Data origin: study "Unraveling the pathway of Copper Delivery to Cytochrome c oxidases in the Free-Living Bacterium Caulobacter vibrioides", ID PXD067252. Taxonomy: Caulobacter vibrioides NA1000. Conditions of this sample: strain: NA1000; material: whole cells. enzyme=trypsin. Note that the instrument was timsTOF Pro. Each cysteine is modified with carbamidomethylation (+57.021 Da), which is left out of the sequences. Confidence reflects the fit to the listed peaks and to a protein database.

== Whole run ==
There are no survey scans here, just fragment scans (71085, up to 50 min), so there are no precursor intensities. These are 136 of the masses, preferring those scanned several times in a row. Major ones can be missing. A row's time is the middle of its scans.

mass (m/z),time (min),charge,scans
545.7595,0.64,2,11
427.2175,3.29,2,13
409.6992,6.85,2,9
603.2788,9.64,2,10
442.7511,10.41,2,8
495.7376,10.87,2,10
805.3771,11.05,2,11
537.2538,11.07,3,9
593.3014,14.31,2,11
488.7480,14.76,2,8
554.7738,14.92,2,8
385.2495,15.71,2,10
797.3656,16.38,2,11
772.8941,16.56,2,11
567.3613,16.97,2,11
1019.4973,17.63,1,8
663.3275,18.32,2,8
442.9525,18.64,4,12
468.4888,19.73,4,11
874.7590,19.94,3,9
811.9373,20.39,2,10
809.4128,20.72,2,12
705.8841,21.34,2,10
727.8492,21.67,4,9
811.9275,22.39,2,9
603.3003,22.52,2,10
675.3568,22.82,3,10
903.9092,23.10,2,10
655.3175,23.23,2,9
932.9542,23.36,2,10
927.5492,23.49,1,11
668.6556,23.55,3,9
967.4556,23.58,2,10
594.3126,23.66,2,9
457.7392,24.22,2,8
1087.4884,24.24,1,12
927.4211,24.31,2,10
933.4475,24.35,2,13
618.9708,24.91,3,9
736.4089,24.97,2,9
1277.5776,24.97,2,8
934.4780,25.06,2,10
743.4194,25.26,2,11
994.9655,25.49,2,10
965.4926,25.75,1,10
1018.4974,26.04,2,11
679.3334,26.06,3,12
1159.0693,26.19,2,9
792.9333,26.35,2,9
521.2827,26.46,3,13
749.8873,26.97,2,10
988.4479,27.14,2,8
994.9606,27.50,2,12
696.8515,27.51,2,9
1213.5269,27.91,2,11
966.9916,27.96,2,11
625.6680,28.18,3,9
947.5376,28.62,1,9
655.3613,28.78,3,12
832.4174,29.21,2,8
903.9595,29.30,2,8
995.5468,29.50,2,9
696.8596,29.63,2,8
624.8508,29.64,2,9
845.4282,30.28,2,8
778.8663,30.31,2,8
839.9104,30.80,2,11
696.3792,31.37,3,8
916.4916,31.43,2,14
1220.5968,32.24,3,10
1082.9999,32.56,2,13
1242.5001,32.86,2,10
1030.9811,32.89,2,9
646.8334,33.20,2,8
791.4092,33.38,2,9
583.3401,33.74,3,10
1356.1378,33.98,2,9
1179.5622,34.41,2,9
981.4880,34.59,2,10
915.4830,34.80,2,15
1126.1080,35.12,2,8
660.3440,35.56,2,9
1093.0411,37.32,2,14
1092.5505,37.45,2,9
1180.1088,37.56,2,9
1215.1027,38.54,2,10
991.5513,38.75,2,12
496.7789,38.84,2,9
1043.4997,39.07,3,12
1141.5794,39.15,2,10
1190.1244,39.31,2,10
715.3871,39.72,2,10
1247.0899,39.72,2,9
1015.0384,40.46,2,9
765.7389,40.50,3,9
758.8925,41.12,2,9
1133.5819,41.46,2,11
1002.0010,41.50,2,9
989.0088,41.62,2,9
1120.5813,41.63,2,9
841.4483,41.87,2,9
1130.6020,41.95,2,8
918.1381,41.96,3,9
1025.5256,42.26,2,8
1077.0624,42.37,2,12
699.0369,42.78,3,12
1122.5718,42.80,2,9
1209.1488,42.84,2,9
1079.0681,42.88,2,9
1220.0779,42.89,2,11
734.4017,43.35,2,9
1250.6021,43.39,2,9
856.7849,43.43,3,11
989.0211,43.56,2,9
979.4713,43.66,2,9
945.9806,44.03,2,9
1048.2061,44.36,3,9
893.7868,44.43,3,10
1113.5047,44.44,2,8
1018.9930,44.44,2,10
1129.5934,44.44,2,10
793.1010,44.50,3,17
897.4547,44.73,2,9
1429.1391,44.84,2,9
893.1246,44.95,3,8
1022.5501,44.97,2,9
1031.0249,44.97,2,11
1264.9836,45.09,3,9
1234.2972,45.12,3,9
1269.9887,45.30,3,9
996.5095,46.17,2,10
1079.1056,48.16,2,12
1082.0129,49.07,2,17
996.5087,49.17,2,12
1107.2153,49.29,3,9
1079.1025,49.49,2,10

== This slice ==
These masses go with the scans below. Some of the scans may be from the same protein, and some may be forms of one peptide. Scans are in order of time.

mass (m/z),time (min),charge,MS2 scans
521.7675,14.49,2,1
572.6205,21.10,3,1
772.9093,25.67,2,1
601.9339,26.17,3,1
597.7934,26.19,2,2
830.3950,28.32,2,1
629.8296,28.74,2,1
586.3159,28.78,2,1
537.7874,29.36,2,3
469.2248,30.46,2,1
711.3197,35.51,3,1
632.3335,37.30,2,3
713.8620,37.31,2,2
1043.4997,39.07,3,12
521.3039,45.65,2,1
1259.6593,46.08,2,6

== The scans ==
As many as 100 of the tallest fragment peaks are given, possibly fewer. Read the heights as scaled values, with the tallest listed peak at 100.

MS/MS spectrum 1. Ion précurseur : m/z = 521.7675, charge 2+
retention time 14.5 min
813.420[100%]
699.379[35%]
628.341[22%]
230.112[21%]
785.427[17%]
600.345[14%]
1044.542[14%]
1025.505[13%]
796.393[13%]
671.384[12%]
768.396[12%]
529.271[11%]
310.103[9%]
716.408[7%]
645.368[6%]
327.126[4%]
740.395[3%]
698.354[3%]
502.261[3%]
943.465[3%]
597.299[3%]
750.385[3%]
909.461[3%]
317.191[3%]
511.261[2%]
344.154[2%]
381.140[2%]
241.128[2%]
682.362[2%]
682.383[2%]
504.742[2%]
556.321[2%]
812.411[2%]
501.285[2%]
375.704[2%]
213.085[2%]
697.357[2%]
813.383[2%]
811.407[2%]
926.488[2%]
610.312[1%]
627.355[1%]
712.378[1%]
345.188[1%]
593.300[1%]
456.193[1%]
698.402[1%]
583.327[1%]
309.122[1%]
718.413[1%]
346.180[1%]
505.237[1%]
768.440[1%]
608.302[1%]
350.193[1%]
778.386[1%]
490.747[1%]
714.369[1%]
Best hit: TRSPSVANPN (99%)
Fragment ions:
ion	m/z
y2-17	213.085
y2	230.112
b2-17	241.128
a3	317.191
y3-17	327.126
y3	344.154
b3	345.188
b7(2+)	350.193
b5-18	511.261
b5	529.271
a6	600.345
b6	628.341
a7	671.384
b7	699.379
a8	785.427
b8-17	796.393
b8	813.420

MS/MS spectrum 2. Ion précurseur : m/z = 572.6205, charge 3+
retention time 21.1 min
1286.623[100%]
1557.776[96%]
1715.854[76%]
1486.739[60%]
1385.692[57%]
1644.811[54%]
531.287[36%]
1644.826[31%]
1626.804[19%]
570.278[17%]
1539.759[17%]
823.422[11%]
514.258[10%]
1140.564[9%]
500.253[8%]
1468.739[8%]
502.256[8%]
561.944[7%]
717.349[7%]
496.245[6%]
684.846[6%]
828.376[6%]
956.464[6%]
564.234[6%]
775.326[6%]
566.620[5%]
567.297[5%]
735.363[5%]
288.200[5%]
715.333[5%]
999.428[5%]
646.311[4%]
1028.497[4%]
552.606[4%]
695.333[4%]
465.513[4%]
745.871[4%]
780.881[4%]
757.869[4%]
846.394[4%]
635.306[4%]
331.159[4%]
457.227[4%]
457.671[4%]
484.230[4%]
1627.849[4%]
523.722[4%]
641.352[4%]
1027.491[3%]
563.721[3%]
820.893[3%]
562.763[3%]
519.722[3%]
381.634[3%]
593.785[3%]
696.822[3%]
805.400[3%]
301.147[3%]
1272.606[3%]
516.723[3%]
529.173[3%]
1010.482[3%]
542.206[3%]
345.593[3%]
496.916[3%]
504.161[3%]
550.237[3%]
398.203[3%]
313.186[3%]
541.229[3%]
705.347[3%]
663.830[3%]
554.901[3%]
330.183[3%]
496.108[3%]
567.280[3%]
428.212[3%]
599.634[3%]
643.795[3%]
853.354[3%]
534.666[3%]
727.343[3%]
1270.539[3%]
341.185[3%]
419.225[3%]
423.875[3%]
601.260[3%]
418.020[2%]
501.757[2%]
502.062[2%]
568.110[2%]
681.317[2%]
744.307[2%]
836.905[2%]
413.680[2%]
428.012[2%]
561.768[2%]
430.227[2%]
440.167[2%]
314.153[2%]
Best hit: ASATVFHREADNEIR (99%)
Fragment ions:
ion	m/z
y2	288.200
b4	331.159
int ATVF	419.225
b5	430.227
b9(2+)	500.253
y8(2+)	501.757
y4-17	514.258
y4	531.287
y9-17(2+)	561.768
precursor-18(3+)	566.620
y9(2+)	570.278
y10-17(2+)	635.306
y5	646.311
y11-17(2+)	684.846
y6	717.349
y12-17(2+)	735.363
y7-18	828.376
y7	846.394
y10	1286.623
y11	1385.692
y12-18	1468.739
y12	1486.739
y13-18	1539.759
y13	1557.776
y14-18	1626.804
y14	1644.811
precursor	1715.854

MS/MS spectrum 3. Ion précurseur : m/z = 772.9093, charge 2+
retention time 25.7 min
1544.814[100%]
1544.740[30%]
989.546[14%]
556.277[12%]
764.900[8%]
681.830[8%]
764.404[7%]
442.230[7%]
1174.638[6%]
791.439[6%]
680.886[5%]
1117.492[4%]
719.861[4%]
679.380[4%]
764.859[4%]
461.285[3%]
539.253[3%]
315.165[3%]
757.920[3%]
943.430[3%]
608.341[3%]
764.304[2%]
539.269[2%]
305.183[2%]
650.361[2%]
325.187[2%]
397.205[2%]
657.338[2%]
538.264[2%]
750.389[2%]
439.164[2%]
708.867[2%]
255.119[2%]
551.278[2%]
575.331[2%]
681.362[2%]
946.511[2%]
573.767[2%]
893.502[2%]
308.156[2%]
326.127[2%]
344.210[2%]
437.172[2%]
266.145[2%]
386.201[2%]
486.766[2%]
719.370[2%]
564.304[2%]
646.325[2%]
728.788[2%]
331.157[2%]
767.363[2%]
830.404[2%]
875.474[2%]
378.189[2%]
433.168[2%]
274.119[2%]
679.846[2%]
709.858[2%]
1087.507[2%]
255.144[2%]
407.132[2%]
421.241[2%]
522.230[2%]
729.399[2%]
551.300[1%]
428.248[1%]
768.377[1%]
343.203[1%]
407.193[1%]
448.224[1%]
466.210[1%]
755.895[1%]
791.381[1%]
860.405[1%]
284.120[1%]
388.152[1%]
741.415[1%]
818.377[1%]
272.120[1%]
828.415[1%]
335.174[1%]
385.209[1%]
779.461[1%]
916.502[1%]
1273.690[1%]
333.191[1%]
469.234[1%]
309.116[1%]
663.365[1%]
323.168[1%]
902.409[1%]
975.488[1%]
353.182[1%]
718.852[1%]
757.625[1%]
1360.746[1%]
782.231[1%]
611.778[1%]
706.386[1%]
Best hit: SPSVANPNVAFRTGK (99%)
Fragment ions:
ion	m/z
b3	272.120
y3	305.183
b4-18	353.182
b5	442.230
y4	461.285
y9-17(2+)	486.766
b6-18	538.264
b6-17	539.253
b6	556.277
y5	608.341
y6	679.380
y14(2+)	729.399
precursor-17(2+)	764.404
precursor-17(2+) iso1	764.900
b8	767.363
y8-17	875.474
y9	989.546
y11	1174.638
y12	1273.690
y13	1360.746
precursor	1544.814

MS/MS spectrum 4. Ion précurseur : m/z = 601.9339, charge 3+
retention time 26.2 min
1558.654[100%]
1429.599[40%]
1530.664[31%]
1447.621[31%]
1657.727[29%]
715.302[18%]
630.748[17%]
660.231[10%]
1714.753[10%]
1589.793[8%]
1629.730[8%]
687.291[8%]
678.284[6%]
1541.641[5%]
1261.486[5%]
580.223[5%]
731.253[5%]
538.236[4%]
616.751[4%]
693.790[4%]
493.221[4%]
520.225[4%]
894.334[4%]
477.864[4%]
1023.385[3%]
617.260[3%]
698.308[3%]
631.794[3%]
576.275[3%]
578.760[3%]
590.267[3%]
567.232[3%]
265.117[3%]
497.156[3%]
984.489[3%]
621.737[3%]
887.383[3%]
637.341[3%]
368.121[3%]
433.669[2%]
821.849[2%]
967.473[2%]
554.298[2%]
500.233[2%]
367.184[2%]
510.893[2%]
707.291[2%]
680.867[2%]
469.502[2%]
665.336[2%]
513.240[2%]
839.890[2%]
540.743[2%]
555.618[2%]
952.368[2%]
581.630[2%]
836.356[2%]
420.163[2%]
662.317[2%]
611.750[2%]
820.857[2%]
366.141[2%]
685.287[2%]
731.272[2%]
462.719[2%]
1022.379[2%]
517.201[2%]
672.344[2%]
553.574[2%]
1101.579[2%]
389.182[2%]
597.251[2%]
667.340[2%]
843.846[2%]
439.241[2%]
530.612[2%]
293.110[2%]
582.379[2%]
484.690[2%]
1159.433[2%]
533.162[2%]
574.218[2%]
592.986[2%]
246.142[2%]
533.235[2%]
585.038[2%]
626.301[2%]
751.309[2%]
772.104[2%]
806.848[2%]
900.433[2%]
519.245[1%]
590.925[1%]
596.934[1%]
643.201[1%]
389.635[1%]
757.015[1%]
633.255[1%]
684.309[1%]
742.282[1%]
Best hit: YEDHDAYGAHTLGQVGA (99%)
Fragment ions:
ion	m/z
y3	246.142
a2	265.117
b2	293.110
b6(2+)	366.141
int DHD	368.121
b10(2+)	580.223
b11-18(2+)	621.737
b11(2+)	630.748
b5	660.231
b12-18(2+)	678.284
b12(2+)	687.291
b6	731.272
y16(2+)	820.857
b7	894.334
b9	1022.379
b10	1159.433
a14	1530.664
b14-17	1541.641
b14	1558.654
a15	1629.730
b15	1657.727
b16	1714.753

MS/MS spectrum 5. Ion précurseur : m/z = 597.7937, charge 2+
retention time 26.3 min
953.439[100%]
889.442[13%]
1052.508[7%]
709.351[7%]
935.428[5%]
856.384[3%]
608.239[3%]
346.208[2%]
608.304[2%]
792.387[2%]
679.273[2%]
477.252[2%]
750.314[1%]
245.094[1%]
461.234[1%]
Best hit: AAVPM(+15.99)TFDAAGK (99%)
Fragment ions:
ion	m/z
int PM(+15.99)	245.094
y4	346.208
y5	461.234
int PM(+15.99)TFD	608.239
y6	608.304
int PM(+15.99)TFDA	679.273
y7	709.351
y8-64	792.387
y8	856.384
y9-64	889.442
y9-18	935.428
y9	953.439
y10	1052.508

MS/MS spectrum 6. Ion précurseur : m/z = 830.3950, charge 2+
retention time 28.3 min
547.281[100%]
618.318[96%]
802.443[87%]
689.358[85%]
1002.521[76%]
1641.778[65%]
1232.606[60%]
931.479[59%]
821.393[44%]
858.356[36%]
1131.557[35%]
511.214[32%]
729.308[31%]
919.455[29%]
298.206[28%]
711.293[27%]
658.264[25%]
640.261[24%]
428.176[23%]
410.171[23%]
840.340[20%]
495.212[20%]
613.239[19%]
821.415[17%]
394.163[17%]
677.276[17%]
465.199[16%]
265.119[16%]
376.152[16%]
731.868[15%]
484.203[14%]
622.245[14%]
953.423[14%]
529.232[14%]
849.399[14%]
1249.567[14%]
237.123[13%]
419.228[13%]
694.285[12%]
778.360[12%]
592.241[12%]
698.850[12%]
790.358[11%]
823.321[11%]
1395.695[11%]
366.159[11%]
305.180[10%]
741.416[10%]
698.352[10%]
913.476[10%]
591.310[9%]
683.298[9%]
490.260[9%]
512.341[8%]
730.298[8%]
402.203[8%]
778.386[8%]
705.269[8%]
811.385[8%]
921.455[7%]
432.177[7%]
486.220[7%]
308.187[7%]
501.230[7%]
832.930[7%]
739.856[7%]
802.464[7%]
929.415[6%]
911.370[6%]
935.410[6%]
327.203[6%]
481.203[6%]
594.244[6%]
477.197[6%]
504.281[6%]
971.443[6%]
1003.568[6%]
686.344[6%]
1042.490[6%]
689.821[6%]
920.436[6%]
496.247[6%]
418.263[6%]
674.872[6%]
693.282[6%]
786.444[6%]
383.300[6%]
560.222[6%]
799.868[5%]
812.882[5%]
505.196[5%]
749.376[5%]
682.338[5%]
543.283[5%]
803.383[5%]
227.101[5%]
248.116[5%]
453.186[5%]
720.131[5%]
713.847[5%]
Best hit: YTYTEAELAAGANTGK (99%)
Fragment ions:
ion	m/z
a2	237.123
b2	265.119
y3	305.180
int YTE-18	376.152
int YTE	394.163
y4-17	402.203
b3-18	410.171
y4	419.228
b3	428.176
int YTEA	465.199
y5	490.260
int TYTE	495.212
b4-18	511.214
b4	529.232
y6	547.281
y7	618.318
b5-18	640.261
b5	658.264
y8	689.358
y14-17(2+)	689.821
y14(2+)	698.352
y14(2+) iso1	698.850
b6-18	711.293
b6	729.308
y15-18(2+)	739.856
y9	802.443
precursor-18(2+)	821.393
b7-18	840.340
b7	858.356
y10-18	913.476
y10	931.479
b8-18	953.423
b8	971.443
y11	1002.521
b9	1042.490
y12	1131.557
y13	1232.606
y14	1395.695

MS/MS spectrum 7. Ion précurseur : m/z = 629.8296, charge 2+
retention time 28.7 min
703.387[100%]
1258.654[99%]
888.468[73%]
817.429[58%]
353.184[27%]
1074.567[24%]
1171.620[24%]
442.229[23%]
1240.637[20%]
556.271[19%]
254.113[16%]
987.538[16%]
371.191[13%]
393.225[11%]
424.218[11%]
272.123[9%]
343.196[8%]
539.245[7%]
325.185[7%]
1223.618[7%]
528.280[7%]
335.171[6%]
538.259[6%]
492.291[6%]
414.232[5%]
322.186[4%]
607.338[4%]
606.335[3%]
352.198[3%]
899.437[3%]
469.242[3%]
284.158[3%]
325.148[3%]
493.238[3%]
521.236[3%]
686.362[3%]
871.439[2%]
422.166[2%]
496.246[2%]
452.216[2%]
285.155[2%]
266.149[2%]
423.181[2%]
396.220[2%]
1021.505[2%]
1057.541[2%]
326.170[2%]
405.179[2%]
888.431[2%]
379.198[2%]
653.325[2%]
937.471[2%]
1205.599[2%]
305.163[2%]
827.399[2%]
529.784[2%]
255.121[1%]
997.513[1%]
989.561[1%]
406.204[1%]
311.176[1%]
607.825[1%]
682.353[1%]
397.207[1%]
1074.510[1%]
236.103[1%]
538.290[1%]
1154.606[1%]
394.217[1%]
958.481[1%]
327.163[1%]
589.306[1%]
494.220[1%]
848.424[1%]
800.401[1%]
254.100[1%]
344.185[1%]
Against scan 3, the neutral mass is about 286.16 Da lighter. Recurring here: scan 3's b3, b5 and b6. Moved by the same mass: that scan's y5 to 322.186 (y2 here), y6 to 393.225 (y3 here), y9 to 703.387 (y6 here), y11 to 888.468 (y8 here), y12 to 987.538 (y9 here).
Best hit: SPSVANPNVAFR (99%)
Fragment ions:
ion	m/z
b3-18	254.113
int PSV-18	266.149
b3	272.123
int PSV	284.158
int VAN	285.155
y2-17	305.163
y2	322.186
a4	343.196
y6(2+)	352.198
b4-18	353.184
b4	371.191
y3	393.225
a5	414.232
b5-18	424.218
b5	442.229
int PSVAN	469.242
y4	492.291
a6	528.280
b6-18	538.259
b6-17	539.245
b6	556.271
y5-17	589.306
y5	606.335
b7	653.325
y6-17	686.362
y6	703.387
y7-17	800.401
y7	817.429
b9-18	848.424
y8-17	871.439
y8	888.468
b10	937.471
y9	987.538
y10-17	1057.541
y10	1074.567
y11	1171.620
precursor	1258.654

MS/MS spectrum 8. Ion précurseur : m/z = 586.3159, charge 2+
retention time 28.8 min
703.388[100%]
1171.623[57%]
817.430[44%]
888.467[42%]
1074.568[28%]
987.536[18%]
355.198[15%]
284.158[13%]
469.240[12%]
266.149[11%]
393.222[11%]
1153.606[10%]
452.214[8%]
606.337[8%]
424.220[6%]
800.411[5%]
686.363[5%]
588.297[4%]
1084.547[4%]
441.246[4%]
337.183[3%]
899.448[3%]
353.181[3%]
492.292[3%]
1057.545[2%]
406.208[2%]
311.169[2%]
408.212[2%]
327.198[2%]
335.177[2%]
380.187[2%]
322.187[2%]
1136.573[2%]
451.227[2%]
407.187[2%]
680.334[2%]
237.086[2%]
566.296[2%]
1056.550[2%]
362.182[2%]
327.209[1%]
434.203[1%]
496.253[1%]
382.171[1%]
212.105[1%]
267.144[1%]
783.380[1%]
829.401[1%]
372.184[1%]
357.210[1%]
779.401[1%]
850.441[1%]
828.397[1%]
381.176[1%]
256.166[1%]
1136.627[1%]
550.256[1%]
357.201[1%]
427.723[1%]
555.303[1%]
Compared with scan 7, the neutral mass is about 87.03 Da lighter. Shared peaks include that scan's y3, y4, y5, y6, y7, y8, y9 and y10. Shifted by that mass: that scan's b4 to 284.158 (b3 here), b5 to 355.198 (b4 here), b6 to 469.240 (b5 here), b7 to 566.296 (b6 here), b10 to 850.441 (b9 here).
Best hit: PSVANPNVAFR (99%)
Fragment ions:
ion	m/z
int NP	212.105
a3	256.166
b3-18	266.149
b3	284.158
int PNV	311.169
y2	322.187
b4-18	337.183
b4	355.198
int SVAN	372.184
y3	393.222
a5	441.246
b5-18	451.227
b5-17	452.214
b5	469.240
y4	492.292
b6	566.296
y5	606.337
b7	680.334
y6-17	686.363
y6	703.388
b8	779.401
y7-17	800.411
y7	817.430
b9	850.441
y8	888.467
y9	987.536
y10-18	1056.550
y10-17	1057.545
y10	1074.568
precursor	1171.623

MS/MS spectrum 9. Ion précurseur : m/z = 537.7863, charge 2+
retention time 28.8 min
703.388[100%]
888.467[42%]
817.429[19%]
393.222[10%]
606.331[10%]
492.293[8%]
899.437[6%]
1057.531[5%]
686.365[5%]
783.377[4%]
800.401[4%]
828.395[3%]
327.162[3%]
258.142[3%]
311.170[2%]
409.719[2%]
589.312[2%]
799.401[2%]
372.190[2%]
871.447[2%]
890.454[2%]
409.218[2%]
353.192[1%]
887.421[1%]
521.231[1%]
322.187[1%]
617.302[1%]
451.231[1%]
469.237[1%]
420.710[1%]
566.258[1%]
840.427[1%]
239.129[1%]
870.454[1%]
Relative to scan 8, this peptide measures about 97.06 Da lighter. The peaks in common include that scan's y2, y3, y4, y5, y6, y7 and y8. Moved by the same mass: that scan's b4 to 258.142 (b3 here), b5 to 372.190 (b4 here), b6 to 469.237 (b5 here).
Best hit: SVANPNVAFR (99%)
Fragment ions:
ion	m/z
b3	258.142
int PNV	311.170
y2	322.187
b4	372.190
y3	393.222
y7(2+)	409.218
b5-18	451.231
b5	469.237
y4	492.293
b6-17	566.258
y5-17	589.312
y5	606.331
y6-17	686.365
y6	703.388
y7-17	800.401
y7	817.429
y8-17	871.447
y8	888.467

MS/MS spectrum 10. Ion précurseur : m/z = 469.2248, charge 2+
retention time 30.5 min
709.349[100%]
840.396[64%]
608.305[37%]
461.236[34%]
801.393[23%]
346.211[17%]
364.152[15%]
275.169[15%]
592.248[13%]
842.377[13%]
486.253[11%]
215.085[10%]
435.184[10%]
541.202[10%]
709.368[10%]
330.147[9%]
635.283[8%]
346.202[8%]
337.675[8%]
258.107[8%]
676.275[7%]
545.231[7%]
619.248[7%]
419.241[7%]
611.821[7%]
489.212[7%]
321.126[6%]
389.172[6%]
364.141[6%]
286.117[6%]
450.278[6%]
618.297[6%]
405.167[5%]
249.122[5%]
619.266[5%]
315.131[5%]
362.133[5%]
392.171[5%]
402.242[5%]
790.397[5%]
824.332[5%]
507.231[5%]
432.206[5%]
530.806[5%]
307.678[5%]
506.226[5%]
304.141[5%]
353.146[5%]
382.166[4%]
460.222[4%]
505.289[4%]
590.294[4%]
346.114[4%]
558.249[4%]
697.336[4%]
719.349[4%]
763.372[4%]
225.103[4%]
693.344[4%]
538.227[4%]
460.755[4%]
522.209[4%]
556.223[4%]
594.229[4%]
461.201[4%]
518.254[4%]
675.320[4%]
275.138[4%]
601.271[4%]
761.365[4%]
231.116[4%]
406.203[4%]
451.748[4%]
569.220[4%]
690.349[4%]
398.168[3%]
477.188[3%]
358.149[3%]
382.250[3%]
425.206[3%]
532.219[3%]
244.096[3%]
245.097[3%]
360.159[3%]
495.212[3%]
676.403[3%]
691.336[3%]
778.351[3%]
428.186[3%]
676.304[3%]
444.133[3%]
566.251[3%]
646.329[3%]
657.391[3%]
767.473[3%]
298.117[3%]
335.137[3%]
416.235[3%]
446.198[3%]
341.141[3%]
Against scan 5, the neutral mass is about 257.14 Da lighter. The peaks in common include scan 5's y4, y5, y6 and y7.
Best hit: PMTFDAAGK (99%)
Fragment ions:
ion	m/z
int DAA	258.107
y3	275.169
int DAAG	315.131
b3	330.147
y4	346.211
int TFD	364.152
int TFDA	435.184
precursor-18(2+)	460.222
y5	461.236
y6-18	590.294
b5	592.248
y6	608.305
y7-18	691.336
y7	709.349
y8	840.396

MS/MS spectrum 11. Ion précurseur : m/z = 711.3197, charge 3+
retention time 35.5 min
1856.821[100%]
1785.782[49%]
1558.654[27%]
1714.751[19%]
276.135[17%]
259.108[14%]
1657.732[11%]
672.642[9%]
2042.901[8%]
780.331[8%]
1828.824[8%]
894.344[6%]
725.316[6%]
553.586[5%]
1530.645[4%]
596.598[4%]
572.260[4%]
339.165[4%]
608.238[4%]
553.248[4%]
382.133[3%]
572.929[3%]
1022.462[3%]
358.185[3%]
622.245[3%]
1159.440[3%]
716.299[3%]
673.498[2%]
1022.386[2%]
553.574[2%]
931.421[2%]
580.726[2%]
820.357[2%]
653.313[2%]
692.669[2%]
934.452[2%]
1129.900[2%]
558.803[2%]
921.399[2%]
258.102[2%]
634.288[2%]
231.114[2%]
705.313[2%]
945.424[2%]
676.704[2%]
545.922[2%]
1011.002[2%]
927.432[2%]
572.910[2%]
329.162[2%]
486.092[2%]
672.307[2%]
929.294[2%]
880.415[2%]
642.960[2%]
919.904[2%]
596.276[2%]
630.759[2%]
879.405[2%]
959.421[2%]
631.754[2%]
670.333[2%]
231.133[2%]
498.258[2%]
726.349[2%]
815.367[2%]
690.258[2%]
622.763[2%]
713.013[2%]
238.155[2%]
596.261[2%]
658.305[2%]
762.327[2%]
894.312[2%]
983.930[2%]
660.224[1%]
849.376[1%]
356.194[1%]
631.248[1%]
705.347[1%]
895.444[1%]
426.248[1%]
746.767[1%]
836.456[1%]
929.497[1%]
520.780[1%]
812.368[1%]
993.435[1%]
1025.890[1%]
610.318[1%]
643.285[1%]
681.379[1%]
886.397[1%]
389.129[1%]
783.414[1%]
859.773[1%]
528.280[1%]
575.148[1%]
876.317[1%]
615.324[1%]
Relative to scan 4, this peptide measures about 328.16 Da heavier. Shared peaks include scan 4's b5, b9, b10, b11(2+), b14, b15 and b16.
Best hit: YEDHDAYGAHTLGQVGAAWA (99%)
Fragment ions:
ion	m/z
y2	276.135
y3-18	329.162
int QVGA	356.194
int EDH	382.133
b11(2+)	630.759
b5	660.224
precursor-18(3+)	705.313
b15-18(2+)	820.357
b16-17(2+)	849.376
b7-18	876.317
b7	894.312
b18-18(2+)	919.904
b9	1022.386
b10	1159.440
b14	1558.654
b15	1657.732
b16	1714.751
b17	1785.782
a18	1828.824
b18	1856.821
b19	2042.901

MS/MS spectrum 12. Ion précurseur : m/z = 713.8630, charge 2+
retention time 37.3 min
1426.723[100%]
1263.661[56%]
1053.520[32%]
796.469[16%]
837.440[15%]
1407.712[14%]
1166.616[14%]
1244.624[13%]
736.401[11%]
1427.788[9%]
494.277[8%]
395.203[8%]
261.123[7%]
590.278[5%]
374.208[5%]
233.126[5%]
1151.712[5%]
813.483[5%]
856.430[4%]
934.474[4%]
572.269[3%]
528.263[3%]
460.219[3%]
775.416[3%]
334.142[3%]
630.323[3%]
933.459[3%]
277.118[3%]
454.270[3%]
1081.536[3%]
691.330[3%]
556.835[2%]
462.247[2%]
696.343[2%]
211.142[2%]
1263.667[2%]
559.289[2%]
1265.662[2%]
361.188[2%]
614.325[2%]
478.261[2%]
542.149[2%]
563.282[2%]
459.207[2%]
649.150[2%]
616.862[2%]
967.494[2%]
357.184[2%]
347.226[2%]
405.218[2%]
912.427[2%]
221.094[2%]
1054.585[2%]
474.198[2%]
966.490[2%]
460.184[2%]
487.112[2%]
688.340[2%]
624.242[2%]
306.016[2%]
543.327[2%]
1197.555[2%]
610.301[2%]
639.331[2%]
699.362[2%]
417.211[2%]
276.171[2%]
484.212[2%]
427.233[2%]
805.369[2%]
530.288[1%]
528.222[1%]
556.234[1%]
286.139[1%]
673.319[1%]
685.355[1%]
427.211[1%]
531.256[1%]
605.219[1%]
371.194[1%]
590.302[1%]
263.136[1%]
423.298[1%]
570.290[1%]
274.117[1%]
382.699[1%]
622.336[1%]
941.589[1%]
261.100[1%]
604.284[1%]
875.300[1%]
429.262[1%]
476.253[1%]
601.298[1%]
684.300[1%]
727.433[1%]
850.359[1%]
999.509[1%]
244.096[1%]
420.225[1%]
Best hit: YPISETLEVYGR (99%)
Fragment ions:
ion	m/z
a2	233.126
b2	261.123
b3	374.208
y3	395.203
y4	494.277
int PISET	528.263
b5-18	572.269
b5	590.278
b6-18	673.319
b6	691.330
y6	736.401
y7	837.440
b8	933.459
y8	966.490
y8 iso1	967.494
y9	1053.520
y10	1166.616
y11	1263.661
precursor	1426.723

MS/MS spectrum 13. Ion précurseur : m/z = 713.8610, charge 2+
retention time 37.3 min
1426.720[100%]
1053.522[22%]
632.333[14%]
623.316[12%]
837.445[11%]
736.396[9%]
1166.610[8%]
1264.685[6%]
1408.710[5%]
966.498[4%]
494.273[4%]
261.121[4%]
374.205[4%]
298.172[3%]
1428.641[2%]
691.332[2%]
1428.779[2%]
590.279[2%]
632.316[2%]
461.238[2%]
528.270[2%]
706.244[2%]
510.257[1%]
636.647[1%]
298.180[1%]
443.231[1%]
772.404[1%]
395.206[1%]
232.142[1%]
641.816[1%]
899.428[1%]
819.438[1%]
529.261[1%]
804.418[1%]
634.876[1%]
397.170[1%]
Same precursor as scan 12 and at about the same time. The peaks in common include that scan's b6, y3, y4, y6, y7, y8, y9 and y10.
Best hit: YPISETLEVYGR (99%)
Fragment ions:
ion	m/z
y2	232.142
b2	261.121
b3	374.205
y3	395.206
b4-18	443.231
b4	461.238
y4	494.273
int PISET	528.270
b5	590.279
y5	623.316
y11(2+)	632.333
b6	691.332
y6	736.396
b7	804.418
y7-18	819.438
y7	837.445
y8	966.498
y9	1053.522
y10	1166.610
precursor	1426.720

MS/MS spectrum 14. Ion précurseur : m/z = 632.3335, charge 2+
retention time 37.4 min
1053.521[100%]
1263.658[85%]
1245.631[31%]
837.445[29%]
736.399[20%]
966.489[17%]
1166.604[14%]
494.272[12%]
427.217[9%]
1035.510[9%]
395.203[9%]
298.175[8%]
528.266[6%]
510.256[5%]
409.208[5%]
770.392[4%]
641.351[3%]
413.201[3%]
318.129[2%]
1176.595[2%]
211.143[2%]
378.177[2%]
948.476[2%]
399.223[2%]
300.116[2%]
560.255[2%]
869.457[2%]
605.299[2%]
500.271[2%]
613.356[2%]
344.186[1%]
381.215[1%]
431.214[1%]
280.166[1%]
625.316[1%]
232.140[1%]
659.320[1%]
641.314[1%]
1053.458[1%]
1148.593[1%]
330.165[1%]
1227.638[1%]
Against scan 13, this peptide measures about 163.06 Da lighter. Recurring here: that scan's y2, y3, y4, y6, y7, y8, y9 and y10. Shifted by that mass: scan 13's b3 to 211.143 (b2 here), b4 to 298.175 (b3 here), b5 to 427.217 (b4 here), b6 to 528.266 (b5 here), b7 to 641.351 (b6 here).
Best hit: PISETLEVYGR (99%)
Fragment ions:
ion	m/z
b2	211.143
y2	232.140
b3-18	280.166
b3	298.175
int SET-18	300.116
int SET	318.129
int ISE	330.165
y3-17	378.177
y3	395.203
a4	399.223
b4-18	409.208
b4	427.217
int ISET	431.214
y4	494.272
a5	500.271
b5-18	510.256
b5	528.266
y5-18	605.299
a6	613.356
b6	641.351
y6	736.399
b7	770.392
y7	837.445
b8	869.457
y8-18	948.476
y8	966.489
y9-18	1035.510
y9	1053.521
y10-18	1148.593
y10	1166.604
precursor	1263.658

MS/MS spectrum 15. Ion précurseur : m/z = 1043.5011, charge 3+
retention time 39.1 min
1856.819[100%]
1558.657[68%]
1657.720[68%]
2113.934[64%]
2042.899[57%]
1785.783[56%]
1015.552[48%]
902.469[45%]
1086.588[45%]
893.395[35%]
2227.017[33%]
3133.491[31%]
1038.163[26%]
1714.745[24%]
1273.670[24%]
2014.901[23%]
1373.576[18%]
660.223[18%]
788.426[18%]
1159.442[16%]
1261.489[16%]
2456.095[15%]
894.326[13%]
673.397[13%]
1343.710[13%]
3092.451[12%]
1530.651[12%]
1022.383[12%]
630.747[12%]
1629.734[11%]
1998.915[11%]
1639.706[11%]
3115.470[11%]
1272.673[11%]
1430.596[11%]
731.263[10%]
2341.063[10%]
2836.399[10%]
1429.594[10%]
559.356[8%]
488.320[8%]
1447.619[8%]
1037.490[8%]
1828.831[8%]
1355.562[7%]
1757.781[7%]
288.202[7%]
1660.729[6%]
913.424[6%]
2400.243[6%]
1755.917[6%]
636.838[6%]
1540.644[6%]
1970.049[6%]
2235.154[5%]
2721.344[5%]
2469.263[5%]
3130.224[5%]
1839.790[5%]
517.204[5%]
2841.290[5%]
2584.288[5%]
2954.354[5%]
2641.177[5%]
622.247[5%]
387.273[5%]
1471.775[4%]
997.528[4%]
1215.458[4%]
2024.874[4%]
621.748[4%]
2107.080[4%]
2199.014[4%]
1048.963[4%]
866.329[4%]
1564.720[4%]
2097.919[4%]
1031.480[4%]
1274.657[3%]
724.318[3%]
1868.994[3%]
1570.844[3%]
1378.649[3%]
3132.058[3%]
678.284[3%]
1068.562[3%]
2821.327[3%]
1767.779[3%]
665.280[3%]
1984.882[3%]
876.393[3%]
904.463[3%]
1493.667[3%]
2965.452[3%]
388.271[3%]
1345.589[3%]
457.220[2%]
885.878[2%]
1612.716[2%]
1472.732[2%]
Compared with scan 11, the neutral mass is about 996.54 Da heavier. Shared peaks include that scan's b10, b11(2+), b14, b15, b16, b17, b18 and b19. Shifted by that mass: scan 11's y2 to 1272.673 (y11 here).
Best hit: YEDHDAYGAHTLGQVGAAWALNDNATVLR (99%)
Fragment ions:
ion	m/z
y2	288.202
y3	387.273
y4	488.320
y5	559.356
b11-18(2+)	621.748
b11-18(2+) iso1	622.247
b11(2+)	630.747
y11(2+)	636.838
b5	660.223
y6	673.397
b12-18(2+)	678.284
b6	731.263
y7	788.426
a7	866.329
b17(2+)	893.395
b7	894.326
y8	902.469
y9	1015.552
b9	1022.383
precursor-18(3+)	1037.490
b20-17(2+)	1048.963
y10	1086.588
b10	1159.442
y11	1272.673
y12	1343.710
b12-18	1355.562
b12	1373.576
b13	1430.596
y14	1471.775
a14	1530.651
b14-18	1540.644
b14	1558.657
y15	1570.844
a15	1629.734
b15-18	1639.706
b15	1657.720
b16	1714.745
y17	1755.917
a17	1757.781
b17-18	1767.779
b17	1785.783
a18	1828.831
b18-17	1839.790
b18	1856.819
y18	1868.994
y19	1970.049
a19	2014.901
b19-18	2024.874
b19	2042.899
b20	2113.934
a21	2199.014
b21	2227.017
y22	2235.154
b22	2341.063
b23	2456.095
y24	2469.263
y25	2584.288
b25	2641.177
y26	2721.344
y27	2836.399
b27	2841.290
b28	2954.354

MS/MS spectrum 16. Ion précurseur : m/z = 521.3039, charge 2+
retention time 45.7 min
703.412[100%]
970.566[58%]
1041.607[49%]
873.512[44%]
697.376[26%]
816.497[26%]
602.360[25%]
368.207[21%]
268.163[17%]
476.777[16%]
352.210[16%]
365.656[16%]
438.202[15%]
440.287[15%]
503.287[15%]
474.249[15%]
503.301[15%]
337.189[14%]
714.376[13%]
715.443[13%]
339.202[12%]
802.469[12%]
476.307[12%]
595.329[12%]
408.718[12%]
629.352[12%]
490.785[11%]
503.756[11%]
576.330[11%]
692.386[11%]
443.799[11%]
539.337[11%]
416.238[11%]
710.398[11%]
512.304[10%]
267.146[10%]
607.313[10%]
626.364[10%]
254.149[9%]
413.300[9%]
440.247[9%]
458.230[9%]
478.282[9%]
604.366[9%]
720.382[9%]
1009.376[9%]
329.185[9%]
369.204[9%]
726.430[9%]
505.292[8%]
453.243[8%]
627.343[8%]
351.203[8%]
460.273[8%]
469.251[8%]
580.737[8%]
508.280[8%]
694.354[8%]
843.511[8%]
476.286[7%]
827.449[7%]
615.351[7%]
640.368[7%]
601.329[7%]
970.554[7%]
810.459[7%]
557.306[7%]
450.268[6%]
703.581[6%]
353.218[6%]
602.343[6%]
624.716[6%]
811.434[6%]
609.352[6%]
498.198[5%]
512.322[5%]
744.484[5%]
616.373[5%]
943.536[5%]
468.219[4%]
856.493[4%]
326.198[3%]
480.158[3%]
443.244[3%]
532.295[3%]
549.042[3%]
Best hit: APGLTVTGGLR (99%)
Fragment ions:
ion	m/z
int PGL	268.163
b4	339.202
y7(2+)	352.210
b5	440.247
y10-18(2+)	476.777
y5	503.287
precursor-18(2+)	512.304
y6	602.360
b7	640.368
b8	697.376
y7	703.412
y8	816.497
y9-17	856.493
y9	873.512
y10	970.566
precursor	1041.607

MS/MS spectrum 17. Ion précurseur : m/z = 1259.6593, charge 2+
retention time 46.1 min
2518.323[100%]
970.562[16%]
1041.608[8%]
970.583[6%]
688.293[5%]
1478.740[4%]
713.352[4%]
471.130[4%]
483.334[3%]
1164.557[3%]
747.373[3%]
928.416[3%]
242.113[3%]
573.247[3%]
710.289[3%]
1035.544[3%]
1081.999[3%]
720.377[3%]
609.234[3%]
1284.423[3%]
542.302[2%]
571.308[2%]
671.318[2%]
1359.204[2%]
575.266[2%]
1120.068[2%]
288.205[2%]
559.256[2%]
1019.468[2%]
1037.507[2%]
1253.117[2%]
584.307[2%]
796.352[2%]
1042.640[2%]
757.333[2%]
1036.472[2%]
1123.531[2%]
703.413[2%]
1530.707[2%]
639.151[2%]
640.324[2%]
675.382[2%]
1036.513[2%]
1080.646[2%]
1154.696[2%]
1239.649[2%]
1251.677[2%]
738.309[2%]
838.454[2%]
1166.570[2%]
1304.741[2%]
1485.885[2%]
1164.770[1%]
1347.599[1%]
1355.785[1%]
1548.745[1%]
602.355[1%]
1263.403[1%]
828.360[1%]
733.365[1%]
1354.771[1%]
Against scan 16, this peptide measures about 1476.71 Da heavier. Shared peaks include scan 16's y6, y7 and y10.
Best hit: TSADSLYGQLQAEIAPGLTVTGGLR (90%)
Fragment ions:
ion	m/z
b3-18	242.113
y2	288.205
b6	575.266
y6	602.355
y7	703.413
y10	970.562
b10-17	1019.468
b10	1036.513
b10 iso1	1037.507
y11	1041.608
y12	1154.696
b11	1164.557
b13-17	1347.599
y14	1354.771
y14 iso1	1355.785
b15	1548.745
precursor	2518.323

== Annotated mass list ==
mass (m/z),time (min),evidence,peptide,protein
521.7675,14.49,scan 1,TRSPSVANPN,Vitamin B12 receptor (A0A0H3C7I0)
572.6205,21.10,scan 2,ASATVFHREADNEIR,Vitamin B12 receptor (A0A0H3C7I0)
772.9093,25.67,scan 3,SPSVANPNVAFRTGK,Vitamin B12 receptor (A0A0H3C7I0)
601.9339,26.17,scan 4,YEDHDAYGAHTLGQVGA,Vitamin B12 receptor (A0A0H3C7I0)
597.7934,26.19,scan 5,AAVPM(+15.99)TFDAAGK,Vitamin B12 receptor (A0A0H3C7I0)
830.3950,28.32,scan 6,YTYTEAELAAGANTGK,Vitamin B12 receptor (A0A0H3C7I0)
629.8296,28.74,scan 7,SPSVANPNVAFR,Vitamin B12 receptor (A0A0H3C7I0)
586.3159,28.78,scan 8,PSVANPNVAFR,Vitamin B12 receptor (A0A0H3C7I0)
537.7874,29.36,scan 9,SVANPNVAFR,Vitamin B12 receptor (A0A0H3C7I0)
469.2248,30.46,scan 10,PMTFDAAGK,Vitamin B12 receptor (A0A0H3C7I0)
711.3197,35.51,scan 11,YEDHDAYGAHTLGQVGAAWA,Vitamin B12 receptor (A0A0H3C7I0)
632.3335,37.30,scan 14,PISETLEVYGR,Vitamin B12 receptor (A0A0H3C7I0)
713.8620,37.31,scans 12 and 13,YPISETLEVYGR,Vitamin B12 receptor (A0A0H3C7I0)
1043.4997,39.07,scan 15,YEDHDAYGAHTLGQVGAAWALNDNATVLR,Vitamin B12 receptor (A0A0H3C7I0)
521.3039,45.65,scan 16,APGLTVTGGLR,Vitamin B12 receptor (A0A0H3C7I0)
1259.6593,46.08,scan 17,TSADSLYGQLQAEIAPGLTVTGGLR,Vitamin B12 receptor (A0A0H3C7I0)

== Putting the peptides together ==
- Scans 1, 2, 3, 4, 5, 6, 7, 8, 9, 10, 11, 12, 13, 14, 15, 16 and 17: 16 peptides of Vitamin B12 receptor (CCNA_01826, A0A0H3C7I0). These scans cover residues 312-323, 354-424, 471-485, 538-553 and 609-620 of its 650 residues.